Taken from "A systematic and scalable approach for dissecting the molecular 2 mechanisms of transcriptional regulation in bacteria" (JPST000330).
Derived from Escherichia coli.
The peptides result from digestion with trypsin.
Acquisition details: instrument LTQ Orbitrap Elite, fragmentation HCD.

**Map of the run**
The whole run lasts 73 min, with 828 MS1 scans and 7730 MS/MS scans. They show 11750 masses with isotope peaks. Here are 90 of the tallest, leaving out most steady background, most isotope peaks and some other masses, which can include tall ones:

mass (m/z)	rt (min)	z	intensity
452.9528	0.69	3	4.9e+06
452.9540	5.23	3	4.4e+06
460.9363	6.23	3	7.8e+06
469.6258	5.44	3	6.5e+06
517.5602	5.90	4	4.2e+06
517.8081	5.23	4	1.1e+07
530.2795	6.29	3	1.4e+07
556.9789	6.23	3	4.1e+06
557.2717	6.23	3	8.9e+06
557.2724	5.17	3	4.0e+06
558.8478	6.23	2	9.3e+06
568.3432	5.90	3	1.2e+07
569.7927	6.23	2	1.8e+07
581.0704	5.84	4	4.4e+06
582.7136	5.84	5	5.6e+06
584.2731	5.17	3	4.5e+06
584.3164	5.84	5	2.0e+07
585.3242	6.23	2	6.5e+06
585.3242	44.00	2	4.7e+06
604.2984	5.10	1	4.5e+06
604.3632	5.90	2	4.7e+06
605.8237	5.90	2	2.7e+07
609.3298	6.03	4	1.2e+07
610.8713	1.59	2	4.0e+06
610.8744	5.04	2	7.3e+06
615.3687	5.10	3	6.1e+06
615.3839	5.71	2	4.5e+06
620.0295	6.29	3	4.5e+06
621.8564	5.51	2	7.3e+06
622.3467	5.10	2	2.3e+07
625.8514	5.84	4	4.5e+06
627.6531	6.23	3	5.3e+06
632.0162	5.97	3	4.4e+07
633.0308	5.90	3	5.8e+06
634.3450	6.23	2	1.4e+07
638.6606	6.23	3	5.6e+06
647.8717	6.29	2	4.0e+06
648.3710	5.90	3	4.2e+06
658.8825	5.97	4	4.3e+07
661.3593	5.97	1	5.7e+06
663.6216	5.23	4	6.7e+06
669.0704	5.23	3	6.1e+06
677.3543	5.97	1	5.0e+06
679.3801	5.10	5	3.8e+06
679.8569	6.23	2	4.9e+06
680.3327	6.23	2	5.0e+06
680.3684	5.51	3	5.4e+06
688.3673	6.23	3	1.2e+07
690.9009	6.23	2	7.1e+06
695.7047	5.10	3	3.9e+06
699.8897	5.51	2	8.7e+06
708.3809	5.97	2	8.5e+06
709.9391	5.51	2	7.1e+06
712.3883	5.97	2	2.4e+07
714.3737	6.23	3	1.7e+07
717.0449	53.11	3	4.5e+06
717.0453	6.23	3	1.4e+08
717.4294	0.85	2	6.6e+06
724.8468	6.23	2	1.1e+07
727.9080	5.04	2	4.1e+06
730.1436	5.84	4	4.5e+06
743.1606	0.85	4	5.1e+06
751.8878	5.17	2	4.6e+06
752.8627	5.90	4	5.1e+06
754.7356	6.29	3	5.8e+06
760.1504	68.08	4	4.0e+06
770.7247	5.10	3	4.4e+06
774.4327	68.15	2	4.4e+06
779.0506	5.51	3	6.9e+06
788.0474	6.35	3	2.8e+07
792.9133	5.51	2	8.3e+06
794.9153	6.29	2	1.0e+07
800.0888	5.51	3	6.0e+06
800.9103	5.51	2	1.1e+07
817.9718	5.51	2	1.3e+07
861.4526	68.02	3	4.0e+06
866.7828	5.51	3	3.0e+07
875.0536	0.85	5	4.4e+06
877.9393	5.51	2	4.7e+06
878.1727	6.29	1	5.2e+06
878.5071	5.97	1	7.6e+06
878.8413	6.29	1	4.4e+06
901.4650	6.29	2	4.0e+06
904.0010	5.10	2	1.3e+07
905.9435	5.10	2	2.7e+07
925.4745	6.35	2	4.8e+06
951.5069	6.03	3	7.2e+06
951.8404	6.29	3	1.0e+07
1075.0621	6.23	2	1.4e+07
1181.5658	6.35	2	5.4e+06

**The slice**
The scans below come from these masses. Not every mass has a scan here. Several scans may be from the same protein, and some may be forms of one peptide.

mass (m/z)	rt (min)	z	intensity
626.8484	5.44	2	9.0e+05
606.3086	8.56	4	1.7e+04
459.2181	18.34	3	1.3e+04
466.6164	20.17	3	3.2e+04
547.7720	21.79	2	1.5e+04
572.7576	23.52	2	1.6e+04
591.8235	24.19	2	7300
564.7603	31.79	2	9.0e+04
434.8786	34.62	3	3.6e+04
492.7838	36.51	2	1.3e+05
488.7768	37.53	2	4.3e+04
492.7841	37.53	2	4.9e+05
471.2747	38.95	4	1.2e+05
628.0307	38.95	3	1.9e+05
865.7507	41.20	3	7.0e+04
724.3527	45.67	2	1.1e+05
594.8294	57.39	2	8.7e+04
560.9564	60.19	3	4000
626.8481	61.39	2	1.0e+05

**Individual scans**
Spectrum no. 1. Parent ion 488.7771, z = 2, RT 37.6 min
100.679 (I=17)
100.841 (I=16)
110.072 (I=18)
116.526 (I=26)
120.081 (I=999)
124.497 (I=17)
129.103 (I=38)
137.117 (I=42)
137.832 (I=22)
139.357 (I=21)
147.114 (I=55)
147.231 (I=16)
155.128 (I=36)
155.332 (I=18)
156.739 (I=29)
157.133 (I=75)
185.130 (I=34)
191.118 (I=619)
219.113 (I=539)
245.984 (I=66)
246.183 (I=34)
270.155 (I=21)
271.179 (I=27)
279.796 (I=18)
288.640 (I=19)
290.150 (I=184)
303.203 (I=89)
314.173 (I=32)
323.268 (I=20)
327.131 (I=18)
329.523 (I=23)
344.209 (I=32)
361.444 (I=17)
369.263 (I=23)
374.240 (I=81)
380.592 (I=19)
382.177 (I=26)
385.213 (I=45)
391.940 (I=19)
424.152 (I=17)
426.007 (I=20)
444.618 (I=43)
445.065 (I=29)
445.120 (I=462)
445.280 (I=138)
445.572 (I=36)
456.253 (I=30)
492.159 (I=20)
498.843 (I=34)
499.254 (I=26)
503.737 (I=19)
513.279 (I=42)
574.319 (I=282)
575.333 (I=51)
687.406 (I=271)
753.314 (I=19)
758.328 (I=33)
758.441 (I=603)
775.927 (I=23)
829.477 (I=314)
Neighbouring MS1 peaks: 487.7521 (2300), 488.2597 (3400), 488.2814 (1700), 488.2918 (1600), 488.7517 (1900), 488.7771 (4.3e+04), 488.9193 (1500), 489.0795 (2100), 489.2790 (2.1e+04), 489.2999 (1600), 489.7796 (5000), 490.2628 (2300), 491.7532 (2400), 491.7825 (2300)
Matches:
  FAALEAAGVK 99%
Matched peaks: 120.081 imm. F | 129.103 y1-H2O | 147.114 y1 | 157.133 internal-AL-CO | 185.130 internal-AL | 191.118 a2 | 219.113 b2 | 246.183 y2 | 290.150 b3 | 303.203 y3 | 314.173 internal-ALE | 344.209 y7²⁺ | 374.240 y4 | 445.280 y5 | 574.319 y6 | 687.406 y7 | 758.441 y8 | 829.477 y9

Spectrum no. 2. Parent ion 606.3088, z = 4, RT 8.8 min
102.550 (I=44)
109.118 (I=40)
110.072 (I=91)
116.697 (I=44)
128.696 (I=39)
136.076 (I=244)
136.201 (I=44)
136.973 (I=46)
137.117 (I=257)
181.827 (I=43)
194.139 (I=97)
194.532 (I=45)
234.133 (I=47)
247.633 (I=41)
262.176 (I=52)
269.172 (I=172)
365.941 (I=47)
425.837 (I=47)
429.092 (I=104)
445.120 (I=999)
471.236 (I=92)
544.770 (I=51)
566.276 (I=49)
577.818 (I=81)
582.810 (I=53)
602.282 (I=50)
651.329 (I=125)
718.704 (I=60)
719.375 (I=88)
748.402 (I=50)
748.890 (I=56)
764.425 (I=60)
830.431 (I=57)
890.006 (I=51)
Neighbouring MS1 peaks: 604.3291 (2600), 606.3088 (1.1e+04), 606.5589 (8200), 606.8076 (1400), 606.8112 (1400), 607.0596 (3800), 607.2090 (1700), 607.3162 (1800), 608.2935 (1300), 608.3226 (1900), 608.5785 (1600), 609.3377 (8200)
Matches:
  DGNK(+8.01)LDLYGK(+8.01)VDGLHYFSDNK(+8.01) 90%
Matched peaks: 110.072 imm. H | 136.076 imm. Y | 137.117 y1-H2O | 269.172 y2 | 471.236 y4 | 544.770 y9²⁺ | 602.282 y10²⁺ | 651.329 b6 | 718.704 b19³⁺ | 764.425 b7

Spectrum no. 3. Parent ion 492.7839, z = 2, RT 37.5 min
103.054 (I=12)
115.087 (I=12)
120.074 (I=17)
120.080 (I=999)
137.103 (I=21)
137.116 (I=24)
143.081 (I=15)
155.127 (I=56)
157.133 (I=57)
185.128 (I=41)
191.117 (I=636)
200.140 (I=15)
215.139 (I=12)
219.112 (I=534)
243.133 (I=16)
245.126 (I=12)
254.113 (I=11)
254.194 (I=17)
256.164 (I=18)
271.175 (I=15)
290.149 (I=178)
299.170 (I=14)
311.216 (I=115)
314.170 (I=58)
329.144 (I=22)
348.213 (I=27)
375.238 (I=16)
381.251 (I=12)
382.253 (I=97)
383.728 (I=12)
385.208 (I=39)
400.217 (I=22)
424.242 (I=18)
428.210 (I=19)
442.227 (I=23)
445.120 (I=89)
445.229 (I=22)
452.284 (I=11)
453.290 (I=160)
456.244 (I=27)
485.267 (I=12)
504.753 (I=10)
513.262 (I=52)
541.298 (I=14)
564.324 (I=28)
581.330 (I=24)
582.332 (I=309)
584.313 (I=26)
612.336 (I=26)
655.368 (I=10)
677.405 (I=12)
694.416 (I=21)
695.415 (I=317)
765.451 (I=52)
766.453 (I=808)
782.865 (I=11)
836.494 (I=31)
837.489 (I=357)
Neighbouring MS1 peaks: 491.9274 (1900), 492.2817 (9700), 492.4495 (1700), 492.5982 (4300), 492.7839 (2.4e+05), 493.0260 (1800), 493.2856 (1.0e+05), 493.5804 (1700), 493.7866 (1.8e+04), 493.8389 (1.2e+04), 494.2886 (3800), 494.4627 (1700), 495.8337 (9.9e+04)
Relative to scan 1, the neutral mass is about 8.01 Da heavier. Recurring here: that scan's b2 and b3. Shifted by that mass: scan 1's y1 to 155.127, y2 to 254.194, y3 to 311.216, y4 to 382.253, y5 to 453.290.
Matches:
  FAALEAAGVK(+8.01) 99%
Matched peaks: 115.087 internal-AA-CO | 120.080 imm. F | 137.116 y1-H2O | 143.081 internal-AA | 155.127 y1 | 157.133 internal-AL-CO | 185.128 internal-AL | 191.117 a2 | 215.139 internal-LE-CO | 219.112 b2 | 243.133 internal-LE | 254.194 y2 | 256.164 internal-AAL | 290.149 b3 | 299.170 internal-AAGV | 311.216 y3 | 314.170 internal-ALE | 329.144 internal-EAAG | 348.213 y7²⁺ | 382.253 y4 | 383.728 y8²⁺ | 385.208 internal-AALE | 453.290 y5 | 564.324 y6-H2O | 582.332 y6 | 677.405 y7-H2O | 695.415 y7 | 766.453 y8 | 837.489 y9

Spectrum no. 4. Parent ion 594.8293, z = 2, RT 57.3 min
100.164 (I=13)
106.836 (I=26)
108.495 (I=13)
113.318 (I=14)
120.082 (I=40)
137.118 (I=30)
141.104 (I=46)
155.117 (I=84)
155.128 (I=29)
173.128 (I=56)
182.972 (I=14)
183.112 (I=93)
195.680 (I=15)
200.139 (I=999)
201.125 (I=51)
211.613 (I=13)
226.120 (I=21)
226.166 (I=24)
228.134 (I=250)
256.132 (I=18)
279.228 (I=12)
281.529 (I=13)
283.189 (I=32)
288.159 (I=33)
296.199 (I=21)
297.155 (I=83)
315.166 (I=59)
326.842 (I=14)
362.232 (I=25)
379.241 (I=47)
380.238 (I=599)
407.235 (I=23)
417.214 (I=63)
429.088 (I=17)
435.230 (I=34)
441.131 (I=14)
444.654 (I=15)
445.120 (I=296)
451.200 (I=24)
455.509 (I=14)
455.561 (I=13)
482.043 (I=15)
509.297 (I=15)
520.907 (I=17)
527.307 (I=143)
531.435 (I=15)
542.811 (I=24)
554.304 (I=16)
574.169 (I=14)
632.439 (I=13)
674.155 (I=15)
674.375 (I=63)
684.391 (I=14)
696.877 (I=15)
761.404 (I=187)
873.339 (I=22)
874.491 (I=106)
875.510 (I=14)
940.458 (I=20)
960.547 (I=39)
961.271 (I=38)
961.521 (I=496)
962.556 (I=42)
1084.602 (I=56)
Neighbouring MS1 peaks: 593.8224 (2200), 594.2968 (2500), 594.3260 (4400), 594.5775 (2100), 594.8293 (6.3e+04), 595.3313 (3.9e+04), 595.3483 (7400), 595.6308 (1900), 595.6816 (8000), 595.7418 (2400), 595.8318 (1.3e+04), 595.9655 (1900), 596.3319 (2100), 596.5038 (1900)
Matches:
  NISLSFFPGAK(+8.01) 99%
Matched peaks: 120.082 imm. F | 137.118 y1-H2O | 155.128 y1 | 173.128 internal-IS-CO | 183.112 internal-IS-H2O | 200.139 a2 | 201.125 internal-IS | 226.120 internal-PGA | 226.166 y2 | 228.134 b2 | 283.189 y3 | 297.155 b3-H2O | 315.166 b3 | 380.238 y4 | 527.307 y5 | 674.375 y6 | 761.404 y7 | 874.491 y8 | 961.521 y9

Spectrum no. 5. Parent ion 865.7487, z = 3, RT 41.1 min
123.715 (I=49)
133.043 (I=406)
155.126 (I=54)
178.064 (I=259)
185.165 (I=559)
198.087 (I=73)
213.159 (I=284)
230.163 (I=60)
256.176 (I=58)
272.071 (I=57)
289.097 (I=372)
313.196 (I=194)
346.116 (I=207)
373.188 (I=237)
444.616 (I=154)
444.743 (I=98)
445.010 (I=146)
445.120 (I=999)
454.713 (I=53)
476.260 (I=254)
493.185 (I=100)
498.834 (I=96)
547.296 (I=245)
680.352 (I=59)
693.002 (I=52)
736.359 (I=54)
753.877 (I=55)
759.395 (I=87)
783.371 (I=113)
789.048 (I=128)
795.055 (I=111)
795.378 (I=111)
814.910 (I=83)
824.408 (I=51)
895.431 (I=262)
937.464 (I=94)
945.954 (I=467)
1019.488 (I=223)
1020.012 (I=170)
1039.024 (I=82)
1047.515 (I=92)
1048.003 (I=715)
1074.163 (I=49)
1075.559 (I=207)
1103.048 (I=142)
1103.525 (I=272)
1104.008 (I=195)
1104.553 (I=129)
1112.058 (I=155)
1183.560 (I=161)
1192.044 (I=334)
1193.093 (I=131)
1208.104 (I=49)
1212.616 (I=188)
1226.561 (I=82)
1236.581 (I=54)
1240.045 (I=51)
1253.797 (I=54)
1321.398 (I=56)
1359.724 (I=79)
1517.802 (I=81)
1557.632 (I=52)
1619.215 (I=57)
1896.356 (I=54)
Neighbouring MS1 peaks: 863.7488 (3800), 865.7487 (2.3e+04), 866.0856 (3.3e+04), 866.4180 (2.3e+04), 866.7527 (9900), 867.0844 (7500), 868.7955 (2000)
Matches:
  VIC(+57.02)QGFTGSQGTFHSEQAIAYGTK(+8.01) 99%
Matched peaks: 133.043 imm. C(cam) | 155.126 y1 | 185.165 a2 | 213.159 b2 | 256.176 y2 | 289.097 internal-C(+57.02)Q | 313.196 y3 | 346.116 internal-C(+57.02)QG | 373.188 b3 | 476.260 y4 | 493.185 internal-C(+57.02)QGF | 547.296 y5 | 680.352 y12²⁺ | 895.431 y17²⁺ | 945.954 y18²⁺ | 1019.488 y19²⁺ | 1048.003 y20²⁺ | 1075.559 y10 | 1103.525 y21-NH3²⁺ | 1192.044 y22²⁺ | 1212.616 y11 | 1236.581 b12

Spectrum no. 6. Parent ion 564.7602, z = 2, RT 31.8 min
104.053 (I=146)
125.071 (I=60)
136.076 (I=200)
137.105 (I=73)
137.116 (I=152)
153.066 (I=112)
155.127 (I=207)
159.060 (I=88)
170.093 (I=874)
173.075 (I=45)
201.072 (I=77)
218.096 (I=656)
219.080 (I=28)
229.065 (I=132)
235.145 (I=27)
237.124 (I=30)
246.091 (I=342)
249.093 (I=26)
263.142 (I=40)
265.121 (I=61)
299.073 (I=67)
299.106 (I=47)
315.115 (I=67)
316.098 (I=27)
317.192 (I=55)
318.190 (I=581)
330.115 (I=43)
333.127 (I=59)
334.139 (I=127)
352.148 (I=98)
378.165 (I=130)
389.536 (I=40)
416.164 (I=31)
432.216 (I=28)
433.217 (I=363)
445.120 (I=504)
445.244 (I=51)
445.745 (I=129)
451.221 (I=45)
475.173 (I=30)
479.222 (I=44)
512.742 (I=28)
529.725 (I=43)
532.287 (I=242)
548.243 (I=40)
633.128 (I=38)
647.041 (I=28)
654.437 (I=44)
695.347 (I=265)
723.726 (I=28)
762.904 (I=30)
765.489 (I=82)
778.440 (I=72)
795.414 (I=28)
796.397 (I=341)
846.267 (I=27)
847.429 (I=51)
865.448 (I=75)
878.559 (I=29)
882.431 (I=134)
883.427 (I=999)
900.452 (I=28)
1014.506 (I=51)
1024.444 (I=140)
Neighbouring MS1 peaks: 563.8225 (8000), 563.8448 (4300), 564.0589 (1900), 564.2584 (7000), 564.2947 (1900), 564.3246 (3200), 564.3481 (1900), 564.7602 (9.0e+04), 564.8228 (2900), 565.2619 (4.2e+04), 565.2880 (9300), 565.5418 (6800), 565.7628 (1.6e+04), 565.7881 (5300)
Matches:
  NMSTYVDYK(+8.01) 99%
Matched peaks: 104.053 imm. M | 136.076 imm. Y | 137.116 y1-H2O | 155.127 y1 | 201.072 internal-MS-H2O | 218.096 a2 | 219.080 internal-MS | 229.065 b2-NH3 | 237.124 internal-TY-CO | 246.091 b2 | 265.121 internal-TY | 315.115 b3-H2O | 316.098 b3-NH3 | 318.190 y2 | 333.127 b3 | 334.139 internal-STY-H2O | 352.148 internal-STY | 378.165 internal-YVD | 416.164 b4-H2O | 433.217 y3 | 451.221 internal-STYV | 532.287 y4 | 695.347 y5 | 796.397 y6 | 883.427 y7

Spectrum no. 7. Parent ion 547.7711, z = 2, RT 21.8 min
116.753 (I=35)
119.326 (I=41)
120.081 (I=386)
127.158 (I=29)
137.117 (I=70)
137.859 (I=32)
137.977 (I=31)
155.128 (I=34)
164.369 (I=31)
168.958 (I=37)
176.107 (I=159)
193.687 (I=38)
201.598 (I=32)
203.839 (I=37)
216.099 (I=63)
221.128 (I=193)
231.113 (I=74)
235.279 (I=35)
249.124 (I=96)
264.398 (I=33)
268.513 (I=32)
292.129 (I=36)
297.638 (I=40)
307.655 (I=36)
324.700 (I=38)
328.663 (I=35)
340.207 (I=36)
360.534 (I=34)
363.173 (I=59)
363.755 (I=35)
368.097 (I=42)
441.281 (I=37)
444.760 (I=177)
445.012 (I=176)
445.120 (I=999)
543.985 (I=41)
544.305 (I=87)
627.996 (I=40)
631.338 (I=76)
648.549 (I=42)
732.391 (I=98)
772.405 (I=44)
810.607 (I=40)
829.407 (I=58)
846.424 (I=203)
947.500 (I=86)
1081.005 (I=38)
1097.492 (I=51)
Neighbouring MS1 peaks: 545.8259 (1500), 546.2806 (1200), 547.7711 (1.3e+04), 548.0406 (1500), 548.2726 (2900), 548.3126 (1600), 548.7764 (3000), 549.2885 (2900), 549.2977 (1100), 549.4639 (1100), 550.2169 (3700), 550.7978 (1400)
Matches:
  FTNTSGFANK(+8.01) 99%
Matched peaks: 120.081 imm. F | 137.117 y1-H2O | 155.128 y1 | 221.128 a2 | 231.113 b2-H2O | 249.124 b2 | 307.655 y6-NH3²⁺ | 340.207 y3 | 363.173 b3 | 544.305 y5 | 631.338 y6 | 732.391 y7 | 829.407 y8-NH3 | 846.424 y8

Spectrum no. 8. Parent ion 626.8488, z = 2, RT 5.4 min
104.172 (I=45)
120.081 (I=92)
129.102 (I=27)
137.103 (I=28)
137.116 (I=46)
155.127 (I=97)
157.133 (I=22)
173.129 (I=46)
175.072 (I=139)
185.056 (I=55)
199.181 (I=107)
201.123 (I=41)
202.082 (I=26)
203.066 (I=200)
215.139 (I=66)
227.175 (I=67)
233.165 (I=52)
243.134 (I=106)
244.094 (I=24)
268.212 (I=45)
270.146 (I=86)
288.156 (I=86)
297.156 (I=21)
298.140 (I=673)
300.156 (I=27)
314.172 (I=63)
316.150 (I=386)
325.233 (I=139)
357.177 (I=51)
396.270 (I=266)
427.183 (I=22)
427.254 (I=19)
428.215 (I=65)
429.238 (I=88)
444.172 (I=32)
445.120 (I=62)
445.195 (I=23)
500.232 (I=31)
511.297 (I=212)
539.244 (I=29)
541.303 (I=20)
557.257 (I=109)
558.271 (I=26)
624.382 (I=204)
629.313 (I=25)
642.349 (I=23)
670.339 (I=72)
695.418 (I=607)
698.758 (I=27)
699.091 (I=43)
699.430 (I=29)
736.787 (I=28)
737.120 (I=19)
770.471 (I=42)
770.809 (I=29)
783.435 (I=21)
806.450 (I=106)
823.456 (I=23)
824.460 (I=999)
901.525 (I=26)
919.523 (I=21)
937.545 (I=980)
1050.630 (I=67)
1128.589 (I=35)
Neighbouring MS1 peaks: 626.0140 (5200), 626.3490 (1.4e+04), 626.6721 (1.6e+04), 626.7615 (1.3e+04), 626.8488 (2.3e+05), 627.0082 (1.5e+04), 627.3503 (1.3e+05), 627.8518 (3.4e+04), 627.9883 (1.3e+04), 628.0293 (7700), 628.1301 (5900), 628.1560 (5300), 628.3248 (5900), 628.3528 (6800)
Matches:
  DSILEAIDAGIK(+8.01) 99%
Matched peaks: 137.116 y1-H2O | 155.127 y1 | 173.129 internal-SI-CO | 175.072 a2 | 185.056 b2-H2O | 199.181 internal-IL-CO | 201.123 internal-SI | 203.066 b2 | 215.139 internal-LE-CO | 227.175 internal-IL | 243.134 internal-LE | 244.094 internal-DAG | 268.212 y2 | 288.156 a3 | 298.140 b3-H2O | 300.156 internal-AID | 314.172 internal-LEA | 316.150 b3 | 325.233 y3 | 357.177 internal-IDAG | 396.270 y4 | 427.254 internal-ILEA | 429.238 b4 | 511.297 y5 | 624.382 y6 | 629.313 b6 | 695.418 y7 | 806.450 y8-H2O | 824.460 y8 | 937.545 y9 | 1050.630 y10

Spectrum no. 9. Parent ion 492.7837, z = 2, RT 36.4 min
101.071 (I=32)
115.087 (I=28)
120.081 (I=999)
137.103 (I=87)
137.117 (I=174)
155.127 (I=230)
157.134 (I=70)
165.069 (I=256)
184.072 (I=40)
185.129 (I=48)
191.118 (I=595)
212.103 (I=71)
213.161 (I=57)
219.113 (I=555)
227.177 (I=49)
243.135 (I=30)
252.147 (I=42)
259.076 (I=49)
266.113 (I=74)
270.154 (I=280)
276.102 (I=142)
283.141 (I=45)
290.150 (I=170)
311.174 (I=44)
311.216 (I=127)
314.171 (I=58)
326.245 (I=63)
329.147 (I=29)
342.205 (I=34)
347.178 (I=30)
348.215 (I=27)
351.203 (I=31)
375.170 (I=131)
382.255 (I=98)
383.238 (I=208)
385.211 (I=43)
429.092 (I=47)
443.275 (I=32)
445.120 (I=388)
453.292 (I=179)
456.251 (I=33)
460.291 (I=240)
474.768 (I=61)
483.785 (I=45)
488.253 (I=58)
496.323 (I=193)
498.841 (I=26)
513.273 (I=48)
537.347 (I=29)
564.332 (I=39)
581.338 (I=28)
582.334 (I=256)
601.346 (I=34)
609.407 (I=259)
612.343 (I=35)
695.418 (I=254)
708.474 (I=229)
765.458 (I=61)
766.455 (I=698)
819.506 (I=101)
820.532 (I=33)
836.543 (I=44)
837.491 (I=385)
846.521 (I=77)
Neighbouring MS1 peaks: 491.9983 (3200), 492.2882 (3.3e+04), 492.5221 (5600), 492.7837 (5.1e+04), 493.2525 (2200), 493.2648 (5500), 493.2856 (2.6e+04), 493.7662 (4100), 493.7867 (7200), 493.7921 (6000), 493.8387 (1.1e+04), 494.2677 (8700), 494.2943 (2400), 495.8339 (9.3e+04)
The same precursor as scan 3. The peaks in common include that scan's y3, y4, y5, y6, y7, y7²⁺, y8 and y9.
Matches:
  FAALEAAGVK(+8.01) 99%
Matched peaks: 120.081 imm. F | 137.117 y1-H2O | 155.127 y1 | 157.134 internal-AL-CO | 185.129 internal-AL | 191.118 a2 | 219.113 b2 | 243.135 internal-LE | 290.150 b3 | 311.216 y3 | 314.171 internal-ALE | 329.147 internal-EAAG | 348.215 y7²⁺ | 382.255 y4 | 385.211 internal-AALE | 453.292 y5 | 582.334 y6 | 695.418 y7 | 766.455 y8 | 837.491 y9

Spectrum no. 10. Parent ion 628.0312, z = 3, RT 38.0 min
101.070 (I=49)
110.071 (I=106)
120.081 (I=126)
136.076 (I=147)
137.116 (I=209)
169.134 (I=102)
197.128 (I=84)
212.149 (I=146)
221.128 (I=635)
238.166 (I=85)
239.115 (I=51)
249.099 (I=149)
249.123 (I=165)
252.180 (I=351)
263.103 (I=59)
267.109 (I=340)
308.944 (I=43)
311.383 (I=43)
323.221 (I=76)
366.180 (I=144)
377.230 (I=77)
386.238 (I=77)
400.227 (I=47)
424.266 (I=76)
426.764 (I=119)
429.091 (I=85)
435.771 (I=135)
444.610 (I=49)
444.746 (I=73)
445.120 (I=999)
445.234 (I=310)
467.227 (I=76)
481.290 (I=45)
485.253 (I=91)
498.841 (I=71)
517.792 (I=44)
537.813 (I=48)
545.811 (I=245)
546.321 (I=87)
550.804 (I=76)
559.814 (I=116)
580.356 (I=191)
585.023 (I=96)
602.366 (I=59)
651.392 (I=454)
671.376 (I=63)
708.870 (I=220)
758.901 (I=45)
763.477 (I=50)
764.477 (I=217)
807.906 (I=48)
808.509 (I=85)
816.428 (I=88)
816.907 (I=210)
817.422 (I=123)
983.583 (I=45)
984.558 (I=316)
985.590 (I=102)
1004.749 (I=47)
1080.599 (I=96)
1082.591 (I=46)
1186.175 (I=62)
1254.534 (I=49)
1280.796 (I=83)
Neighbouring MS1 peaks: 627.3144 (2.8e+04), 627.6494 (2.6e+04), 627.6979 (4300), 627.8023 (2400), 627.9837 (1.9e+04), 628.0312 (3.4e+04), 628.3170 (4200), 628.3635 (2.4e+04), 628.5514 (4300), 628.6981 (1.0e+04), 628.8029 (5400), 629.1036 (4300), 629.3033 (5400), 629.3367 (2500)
Matches:
  EHVTK(+8.01)PVVGYIAGVTAPK(+8.01) 99%
Matched peaks: 110.071 imm. H | 136.076 imm. Y | 137.116 y1-H2O | 239.115 a2 | 249.099 b2-H2O | 252.180 y2 | 267.109 b2 | 323.221 y3 | 366.180 b3 | 400.227 b7²⁺ | 424.266 y4 | 467.227 b4 | 550.804 b10-H2O²⁺ | 559.814 b10²⁺ | 580.356 y6 | 651.392 y7 | 671.376 b13-H2O²⁺ | 764.477 y8 | 984.558 y10

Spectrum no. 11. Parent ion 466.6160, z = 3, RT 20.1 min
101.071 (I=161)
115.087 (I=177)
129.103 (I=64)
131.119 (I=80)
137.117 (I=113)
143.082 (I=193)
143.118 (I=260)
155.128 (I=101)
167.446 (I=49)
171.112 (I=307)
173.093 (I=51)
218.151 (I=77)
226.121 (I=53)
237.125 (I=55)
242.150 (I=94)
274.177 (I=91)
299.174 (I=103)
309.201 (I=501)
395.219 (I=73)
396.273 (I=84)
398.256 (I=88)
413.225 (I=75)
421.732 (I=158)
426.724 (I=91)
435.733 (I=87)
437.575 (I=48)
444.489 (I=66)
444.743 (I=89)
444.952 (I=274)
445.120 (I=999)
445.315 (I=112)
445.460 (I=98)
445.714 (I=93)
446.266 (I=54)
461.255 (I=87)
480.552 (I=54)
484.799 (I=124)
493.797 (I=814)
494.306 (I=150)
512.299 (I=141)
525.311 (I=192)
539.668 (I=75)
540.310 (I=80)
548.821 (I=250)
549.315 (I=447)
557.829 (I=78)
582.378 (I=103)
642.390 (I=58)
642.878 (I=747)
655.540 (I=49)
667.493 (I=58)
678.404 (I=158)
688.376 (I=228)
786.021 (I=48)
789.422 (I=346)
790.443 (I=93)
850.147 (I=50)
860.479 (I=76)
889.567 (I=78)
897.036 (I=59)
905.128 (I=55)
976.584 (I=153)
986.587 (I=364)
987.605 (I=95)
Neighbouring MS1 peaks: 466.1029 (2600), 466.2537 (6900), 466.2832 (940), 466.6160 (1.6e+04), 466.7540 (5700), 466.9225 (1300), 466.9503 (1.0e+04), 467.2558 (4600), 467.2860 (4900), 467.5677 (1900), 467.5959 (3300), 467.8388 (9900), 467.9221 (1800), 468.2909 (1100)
Matches:
  IGIQPGHIHK(+8.01)PGK(+8.01) 99%
Matched peaks: 101.071 imm. Q | 137.117 y1-H2O | 143.118 a2 | 155.128 y1 | 171.112 b2 | 299.174 internal-GIQ | 309.201 y3 | 445.315 y4 | 493.797 y9²⁺ | 549.315 y10-NH3²⁺ | 557.829 y10²⁺ | 582.378 y5 | 642.878 y12²⁺ | 986.587 y9

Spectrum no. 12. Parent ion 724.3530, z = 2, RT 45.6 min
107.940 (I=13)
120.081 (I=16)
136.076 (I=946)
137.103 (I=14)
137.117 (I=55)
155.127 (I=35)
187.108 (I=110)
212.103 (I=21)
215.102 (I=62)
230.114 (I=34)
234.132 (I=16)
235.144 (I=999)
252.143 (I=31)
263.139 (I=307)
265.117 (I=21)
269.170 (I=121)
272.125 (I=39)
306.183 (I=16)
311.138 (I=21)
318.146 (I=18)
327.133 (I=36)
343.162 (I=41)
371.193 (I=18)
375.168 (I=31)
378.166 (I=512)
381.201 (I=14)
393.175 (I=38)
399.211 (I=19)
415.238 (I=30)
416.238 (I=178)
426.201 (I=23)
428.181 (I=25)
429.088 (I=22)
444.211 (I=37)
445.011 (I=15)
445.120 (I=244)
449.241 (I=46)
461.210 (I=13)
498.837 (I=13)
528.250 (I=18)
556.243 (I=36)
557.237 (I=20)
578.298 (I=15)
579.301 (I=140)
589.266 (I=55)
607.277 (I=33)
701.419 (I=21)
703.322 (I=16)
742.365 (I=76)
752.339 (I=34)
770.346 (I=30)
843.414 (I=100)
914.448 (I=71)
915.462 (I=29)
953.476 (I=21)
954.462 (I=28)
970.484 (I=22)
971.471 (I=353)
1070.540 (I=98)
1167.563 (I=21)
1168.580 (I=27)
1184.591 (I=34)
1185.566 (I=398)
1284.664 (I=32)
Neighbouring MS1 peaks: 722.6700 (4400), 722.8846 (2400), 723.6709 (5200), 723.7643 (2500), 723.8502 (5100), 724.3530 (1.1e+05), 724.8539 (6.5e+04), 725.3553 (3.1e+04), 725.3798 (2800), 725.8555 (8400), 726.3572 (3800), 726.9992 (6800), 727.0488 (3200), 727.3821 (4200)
Matches:
  YVDVGATYYFNK(+8.01) 99%
Matched peaks: 120.081 imm. F | 136.076 imm. Y | 137.117 y1-H2O | 155.127 y1 | 187.108 internal-VD-CO | 212.103 internal-GAT-H2O | 215.102 internal-VD | 230.114 internal-GAT | 235.144 a2 | 252.143 y2-NH3 | 263.139 b2 | 265.117 internal-TY | 269.170 y2 | 272.125 internal-DVG | 311.138 internal-YF | 327.133 internal-YY | 343.162 internal-DVGA | 371.193 internal-VDVG | 378.166 b3 | 393.175 internal-GATY | 399.211 y3-NH3 | 416.238 y3 | 428.181 internal-TYY | 579.301 y4 | 742.365 y5 | 843.414 y6 | 914.448 y7 | 971.471 y8 | 1070.540 y9 | 1167.563 y10-H2O | 1185.566 y10

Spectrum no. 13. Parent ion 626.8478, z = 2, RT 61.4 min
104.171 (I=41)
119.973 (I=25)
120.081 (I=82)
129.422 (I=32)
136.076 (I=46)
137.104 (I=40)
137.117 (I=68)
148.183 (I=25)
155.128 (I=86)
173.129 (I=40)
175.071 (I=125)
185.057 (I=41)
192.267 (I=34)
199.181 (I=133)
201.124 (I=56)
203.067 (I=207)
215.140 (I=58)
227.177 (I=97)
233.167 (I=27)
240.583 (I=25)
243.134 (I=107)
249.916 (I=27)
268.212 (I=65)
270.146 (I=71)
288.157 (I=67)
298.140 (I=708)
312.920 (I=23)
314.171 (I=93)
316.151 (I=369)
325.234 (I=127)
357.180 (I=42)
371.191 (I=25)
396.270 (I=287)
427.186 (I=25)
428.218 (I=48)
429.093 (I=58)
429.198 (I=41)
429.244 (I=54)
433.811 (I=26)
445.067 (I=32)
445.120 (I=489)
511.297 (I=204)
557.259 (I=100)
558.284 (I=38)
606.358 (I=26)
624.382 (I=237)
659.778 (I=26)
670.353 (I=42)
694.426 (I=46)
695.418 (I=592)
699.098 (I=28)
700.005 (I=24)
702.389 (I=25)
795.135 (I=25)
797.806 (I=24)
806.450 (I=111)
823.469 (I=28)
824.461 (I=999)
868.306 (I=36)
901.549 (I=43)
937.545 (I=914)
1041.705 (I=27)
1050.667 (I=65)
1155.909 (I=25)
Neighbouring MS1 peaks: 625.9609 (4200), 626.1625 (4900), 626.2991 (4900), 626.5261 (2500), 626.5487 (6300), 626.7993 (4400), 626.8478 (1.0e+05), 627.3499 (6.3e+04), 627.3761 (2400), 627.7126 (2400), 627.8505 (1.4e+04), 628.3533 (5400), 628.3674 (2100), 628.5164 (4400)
Same precursor as scan 8, but 56 min later. The peaks in common include scan 8's y2, y3, y4, y5, y6, y7, y8 and y9.
Matches:
  DSILEAIDAGIK(+8.01) 99%
Matched peaks: 137.117 y1-H2O | 155.128 y1 | 173.129 internal-SI-CO | 175.071 a2 | 185.057 b2-H2O | 199.181 internal-IL-CO | 201.124 internal-SI | 203.067 b2 | 215.140 internal-LE-CO | 227.177 internal-IL | 243.134 internal-LE | 268.212 y2 | 288.157 a3 | 298.140 b3-H2O | 314.171 internal-LEA | 316.151 b3 | 325.234 y3 | 357.180 internal-IDAG | 371.191 internal-AIDA | 396.270 y4 | 429.198 internal-EAID | 511.297 y5 | 558.284 b5 | 624.382 y6 | 695.418 y7 | 806.450 y8-H2O | 824.461 y8 | 937.545 y9

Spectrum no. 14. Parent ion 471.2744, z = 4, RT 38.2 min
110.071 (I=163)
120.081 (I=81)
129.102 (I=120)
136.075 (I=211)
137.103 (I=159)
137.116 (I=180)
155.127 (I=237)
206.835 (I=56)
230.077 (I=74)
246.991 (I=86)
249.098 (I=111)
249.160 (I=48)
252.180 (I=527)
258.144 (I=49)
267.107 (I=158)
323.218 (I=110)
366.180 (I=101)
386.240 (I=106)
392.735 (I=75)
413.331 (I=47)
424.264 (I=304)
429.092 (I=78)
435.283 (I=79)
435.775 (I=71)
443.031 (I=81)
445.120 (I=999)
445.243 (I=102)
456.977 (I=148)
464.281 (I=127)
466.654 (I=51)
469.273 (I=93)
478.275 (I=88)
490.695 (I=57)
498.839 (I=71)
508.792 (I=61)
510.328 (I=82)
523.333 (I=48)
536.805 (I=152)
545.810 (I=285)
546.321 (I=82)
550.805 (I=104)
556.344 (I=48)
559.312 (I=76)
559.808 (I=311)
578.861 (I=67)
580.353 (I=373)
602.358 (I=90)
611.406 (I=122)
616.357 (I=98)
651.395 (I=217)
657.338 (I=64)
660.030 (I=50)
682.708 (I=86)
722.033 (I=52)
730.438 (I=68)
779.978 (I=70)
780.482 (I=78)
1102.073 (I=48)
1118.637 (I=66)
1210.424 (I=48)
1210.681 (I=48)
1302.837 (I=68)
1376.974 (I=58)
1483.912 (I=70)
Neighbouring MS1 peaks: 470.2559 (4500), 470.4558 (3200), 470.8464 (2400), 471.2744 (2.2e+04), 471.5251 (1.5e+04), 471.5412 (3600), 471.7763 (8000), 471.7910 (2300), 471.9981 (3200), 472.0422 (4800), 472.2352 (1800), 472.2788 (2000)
Same neutral mass as scan 10, in a different charge state and at about the same time. The peaks in common include scan 10's b2, b3, b10²⁺, y2, y3, y4, y6 and y7.
Matches:
  EHVTK(+8.01)PVVGYIAGVTAPK(+8.01) 99%
Matched peaks: 110.071 imm. H | 136.075 imm. Y | 137.116 y1-H2O | 155.127 y1 | 249.098 b2-H2O | 252.180 y2 | 258.144 internal-GVT | 267.107 b2 | 323.218 y3 | 366.180 b3 | 424.264 y4 | 464.281 y9²⁺ | 469.273 b9-H2O²⁺ | 478.275 b9²⁺ | 523.333 y5 | 550.805 b10-H2O²⁺ | 559.808 b10²⁺ | 580.353 y6 | 616.357 b11²⁺ | 651.395 y7

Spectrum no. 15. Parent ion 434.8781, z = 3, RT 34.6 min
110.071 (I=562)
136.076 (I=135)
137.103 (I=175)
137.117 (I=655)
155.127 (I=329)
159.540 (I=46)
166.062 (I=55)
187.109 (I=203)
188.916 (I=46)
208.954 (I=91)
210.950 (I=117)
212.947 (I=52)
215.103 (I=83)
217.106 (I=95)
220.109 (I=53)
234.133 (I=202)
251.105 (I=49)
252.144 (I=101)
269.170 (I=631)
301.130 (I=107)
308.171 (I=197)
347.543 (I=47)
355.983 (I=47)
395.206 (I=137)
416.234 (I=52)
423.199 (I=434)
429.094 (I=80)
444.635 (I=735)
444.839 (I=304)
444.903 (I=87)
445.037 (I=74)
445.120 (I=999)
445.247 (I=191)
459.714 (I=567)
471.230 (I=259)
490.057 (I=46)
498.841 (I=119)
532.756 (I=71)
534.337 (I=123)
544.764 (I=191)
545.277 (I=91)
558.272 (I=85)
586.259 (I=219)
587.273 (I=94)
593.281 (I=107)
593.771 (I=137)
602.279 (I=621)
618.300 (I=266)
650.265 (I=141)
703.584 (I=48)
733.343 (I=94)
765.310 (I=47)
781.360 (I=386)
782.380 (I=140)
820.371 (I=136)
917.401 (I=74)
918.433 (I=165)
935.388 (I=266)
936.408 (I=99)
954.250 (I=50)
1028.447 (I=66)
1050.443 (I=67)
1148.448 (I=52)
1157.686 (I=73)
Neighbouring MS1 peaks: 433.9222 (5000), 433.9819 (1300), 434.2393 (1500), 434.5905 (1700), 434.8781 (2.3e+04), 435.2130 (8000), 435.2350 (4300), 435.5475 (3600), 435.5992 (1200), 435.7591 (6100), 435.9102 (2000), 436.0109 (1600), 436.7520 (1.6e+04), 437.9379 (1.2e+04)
Relative to scan 2, the neutral mass is about 1119.59 Da lighter. The peaks in common include that scan's y2, y4, y9²⁺ and y10²⁺.
Matches:
  VDGLHYFSDNK(+8.01) 99%
Matched peaks: 110.071 imm. H | 136.076 imm. Y | 137.117 y1-H2O | 155.127 y1 | 187.109 a2 | 215.103 b2 | 252.144 y2-NH3 | 269.170 y2 | 308.171 internal-GLH | 423.199 internal-DGLH | 459.714 y7²⁺ | 471.230 y4 | 544.764 y9²⁺ | 593.281 y10-H2O²⁺ | 593.771 y10-NH3²⁺ | 602.279 y10²⁺ | 618.300 y5 | 781.360 y6

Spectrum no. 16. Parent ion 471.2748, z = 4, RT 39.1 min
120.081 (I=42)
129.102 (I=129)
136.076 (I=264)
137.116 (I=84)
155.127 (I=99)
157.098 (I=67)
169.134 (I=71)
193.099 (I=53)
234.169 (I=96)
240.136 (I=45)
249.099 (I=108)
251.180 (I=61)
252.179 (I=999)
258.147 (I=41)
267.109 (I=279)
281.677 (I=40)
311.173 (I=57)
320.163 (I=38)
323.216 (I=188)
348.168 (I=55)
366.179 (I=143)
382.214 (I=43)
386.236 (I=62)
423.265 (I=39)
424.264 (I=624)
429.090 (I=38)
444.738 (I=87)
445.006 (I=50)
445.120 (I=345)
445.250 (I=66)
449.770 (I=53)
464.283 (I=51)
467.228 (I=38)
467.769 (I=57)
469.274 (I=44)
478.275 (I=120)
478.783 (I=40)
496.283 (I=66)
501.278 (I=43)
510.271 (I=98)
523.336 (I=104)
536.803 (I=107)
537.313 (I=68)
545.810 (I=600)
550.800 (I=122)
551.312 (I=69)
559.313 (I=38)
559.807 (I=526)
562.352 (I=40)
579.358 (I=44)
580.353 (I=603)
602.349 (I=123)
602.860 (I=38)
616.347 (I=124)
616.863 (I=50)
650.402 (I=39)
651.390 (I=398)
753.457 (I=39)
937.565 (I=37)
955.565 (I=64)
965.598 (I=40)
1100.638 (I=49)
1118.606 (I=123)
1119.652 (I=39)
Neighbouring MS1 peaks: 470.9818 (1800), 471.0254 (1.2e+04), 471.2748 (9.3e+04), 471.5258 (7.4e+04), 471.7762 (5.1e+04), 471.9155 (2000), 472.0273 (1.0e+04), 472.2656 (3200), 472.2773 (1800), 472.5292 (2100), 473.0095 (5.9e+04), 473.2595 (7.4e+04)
The same precursor as scan 14. The peaks in common include scan 14's b11²⁺, y1, y2, y3, y4, y5, y6 and y7.
Matches:
  EHVTK(+8.01)PVVGYIAGVTAPK(+8.01) 99%
Matched peaks: 129.102 internal-VG-CO | 136.076 imm. Y | 137.116 y1-H2O | 155.127 y1 | 157.098 internal-VG | 234.169 y2-H2O | 240.136 internal-GVT-H2O | 249.099 b2-H2O | 252.179 y2 | 258.147 internal-GVT | 267.109 b2 | 281.677 y6-H2O²⁺ | 320.163 internal-VGY | 323.216 y3 | 348.168 b3-H2O | 366.179 b3 | 424.264 y4 | 467.228 b4 | 469.274 b9-H2O²⁺ | 478.275 b9²⁺ | 523.336 y5 | 550.800 b10-H2O²⁺ | 559.807 b10²⁺ | 580.353 y6 | 616.347 b11²⁺ | 651.390 y7 | 1118.606 b10

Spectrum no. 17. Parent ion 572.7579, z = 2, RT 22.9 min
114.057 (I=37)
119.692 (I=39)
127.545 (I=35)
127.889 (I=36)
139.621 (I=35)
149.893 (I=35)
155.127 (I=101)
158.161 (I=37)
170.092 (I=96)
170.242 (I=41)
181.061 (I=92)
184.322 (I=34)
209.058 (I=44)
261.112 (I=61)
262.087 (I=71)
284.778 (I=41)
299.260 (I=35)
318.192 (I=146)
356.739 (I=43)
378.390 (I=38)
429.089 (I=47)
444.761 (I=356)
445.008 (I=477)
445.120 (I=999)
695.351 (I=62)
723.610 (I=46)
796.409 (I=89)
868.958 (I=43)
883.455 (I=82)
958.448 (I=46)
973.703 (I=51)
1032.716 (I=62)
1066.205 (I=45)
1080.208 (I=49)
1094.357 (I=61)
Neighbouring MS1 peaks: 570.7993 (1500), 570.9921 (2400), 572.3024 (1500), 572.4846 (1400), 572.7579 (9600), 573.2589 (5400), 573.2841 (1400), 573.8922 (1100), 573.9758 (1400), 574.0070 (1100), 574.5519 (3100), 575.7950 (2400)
Compared with scan 6, the neutral mass is about 16.00 Da heavier. Shared peaks include scan 6's y1, y2, y5 and y6. Moved by the same mass: that scan's b2 to 262.087.
Matches:
  NM(+15.99)STYVDYK(+8.01) 70%
  other 30%
Matched peaks: 155.127 y1 | 262.087 b2 | 318.192 y2 | 695.351 y5 | 796.409 y6

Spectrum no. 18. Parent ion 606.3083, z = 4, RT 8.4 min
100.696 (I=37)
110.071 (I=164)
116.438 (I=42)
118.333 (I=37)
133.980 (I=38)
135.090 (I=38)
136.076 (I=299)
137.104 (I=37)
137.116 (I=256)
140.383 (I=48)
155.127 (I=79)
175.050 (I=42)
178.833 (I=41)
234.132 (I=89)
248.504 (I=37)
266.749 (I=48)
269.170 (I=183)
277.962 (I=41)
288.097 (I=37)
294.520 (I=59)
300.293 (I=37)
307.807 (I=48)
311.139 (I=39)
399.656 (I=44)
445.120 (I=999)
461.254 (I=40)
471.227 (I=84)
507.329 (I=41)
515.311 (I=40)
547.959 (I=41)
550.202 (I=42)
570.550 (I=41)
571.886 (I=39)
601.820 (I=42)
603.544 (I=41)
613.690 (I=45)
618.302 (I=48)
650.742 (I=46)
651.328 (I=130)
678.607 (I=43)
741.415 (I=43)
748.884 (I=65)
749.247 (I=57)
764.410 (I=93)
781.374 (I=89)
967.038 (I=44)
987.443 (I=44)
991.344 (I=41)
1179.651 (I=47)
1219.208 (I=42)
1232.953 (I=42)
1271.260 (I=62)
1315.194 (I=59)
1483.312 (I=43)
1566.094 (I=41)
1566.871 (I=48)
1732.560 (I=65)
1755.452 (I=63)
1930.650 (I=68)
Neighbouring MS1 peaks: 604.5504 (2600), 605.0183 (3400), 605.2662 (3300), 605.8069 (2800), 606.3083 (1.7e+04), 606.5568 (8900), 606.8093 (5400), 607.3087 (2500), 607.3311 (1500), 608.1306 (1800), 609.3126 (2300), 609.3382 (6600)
Same precursor as scan 2 and at about the same time. The peaks in common include that scan's b6, b7, y2 and y4.
Matches:
  DGNK(+8.01)LDLYGK(+8.01)VDGLHYFSDNK(+8.01) 90%
Matched peaks: 110.071 imm. H | 135.090 y2²⁺ | 136.076 imm. Y | 137.116 y1-H2O | 155.127 y1 | 269.170 y2 | 471.227 y4 | 547.959 b15³⁺ | 601.820 b11-NH3²⁺ | 618.302 y5 | 651.328 b6 | 764.410 b7 | 781.374 y6

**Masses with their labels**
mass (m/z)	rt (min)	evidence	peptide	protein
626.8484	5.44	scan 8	DSILEAIDAGIK(+8.01)	sucD
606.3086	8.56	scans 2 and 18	DGNK(+8.01)LDLYGK(+8.01)VDGLHYFSDNK(+8.01)	ompC
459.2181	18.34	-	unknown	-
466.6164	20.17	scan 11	IGIQPGHIHK(+8.01)PGK(+8.01)	sucD
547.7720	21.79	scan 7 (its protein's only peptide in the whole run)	FTNTSGFANK(+8.01)	ompF (rests on one peptide)
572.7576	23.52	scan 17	NM(+15.99)STYVDYK(+8.01) (uncertain)	ompC (or a close relative), if the peptide is right
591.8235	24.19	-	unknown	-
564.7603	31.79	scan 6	NMSTYVDYK(+8.01)	ompC (or a close relative)
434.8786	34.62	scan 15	VDGLHYFSDNK(+8.01)	ompC
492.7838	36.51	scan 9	FAALEAAGVK(+8.01)	sucD
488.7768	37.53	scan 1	FAALEAAGVK	sucD
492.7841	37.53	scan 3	FAALEAAGVK(+8.01)	sucD
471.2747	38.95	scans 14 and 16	EHVTK(+8.01)PVVGYIAGVTAPK(+8.01)	sucD
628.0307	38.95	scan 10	EHVTK(+8.01)PVVGYIAGVTAPK(+8.01)	sucD
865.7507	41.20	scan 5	VIC(+57.02)QGFTGSQGTFHSEQAIAYGTK(+8.01)	sucD
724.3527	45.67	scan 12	YVDVGATYYFNK(+8.01)	ompC (or a close relative)
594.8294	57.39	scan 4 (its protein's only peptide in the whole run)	NISLSFFPGAK(+8.01)	ettA (rests on one peptide)
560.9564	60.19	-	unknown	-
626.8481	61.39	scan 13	DSILEAIDAGIK(+8.01)	sucD

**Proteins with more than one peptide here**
- Scans 1, 3, 5, 8, 9, 10, 11, 13, 14 and 16: 5 peptides of Succinate--CoA ligase [ADP-forming] subunit alpha (sucD, P0AGF1). These scans cover residues 11-34, 80-91, 135-147, 224-241 and 263-272 of its 289 residues.
- Scans 2, 6, 12, 15 and 18: 4 peptides of Outer membrane porin C (ompC, P06996). These scans cover residues 28-48 and 318-338 of its 367 residues. 2 of the peptides could also come from a close relative. Scan 17 may belong here too.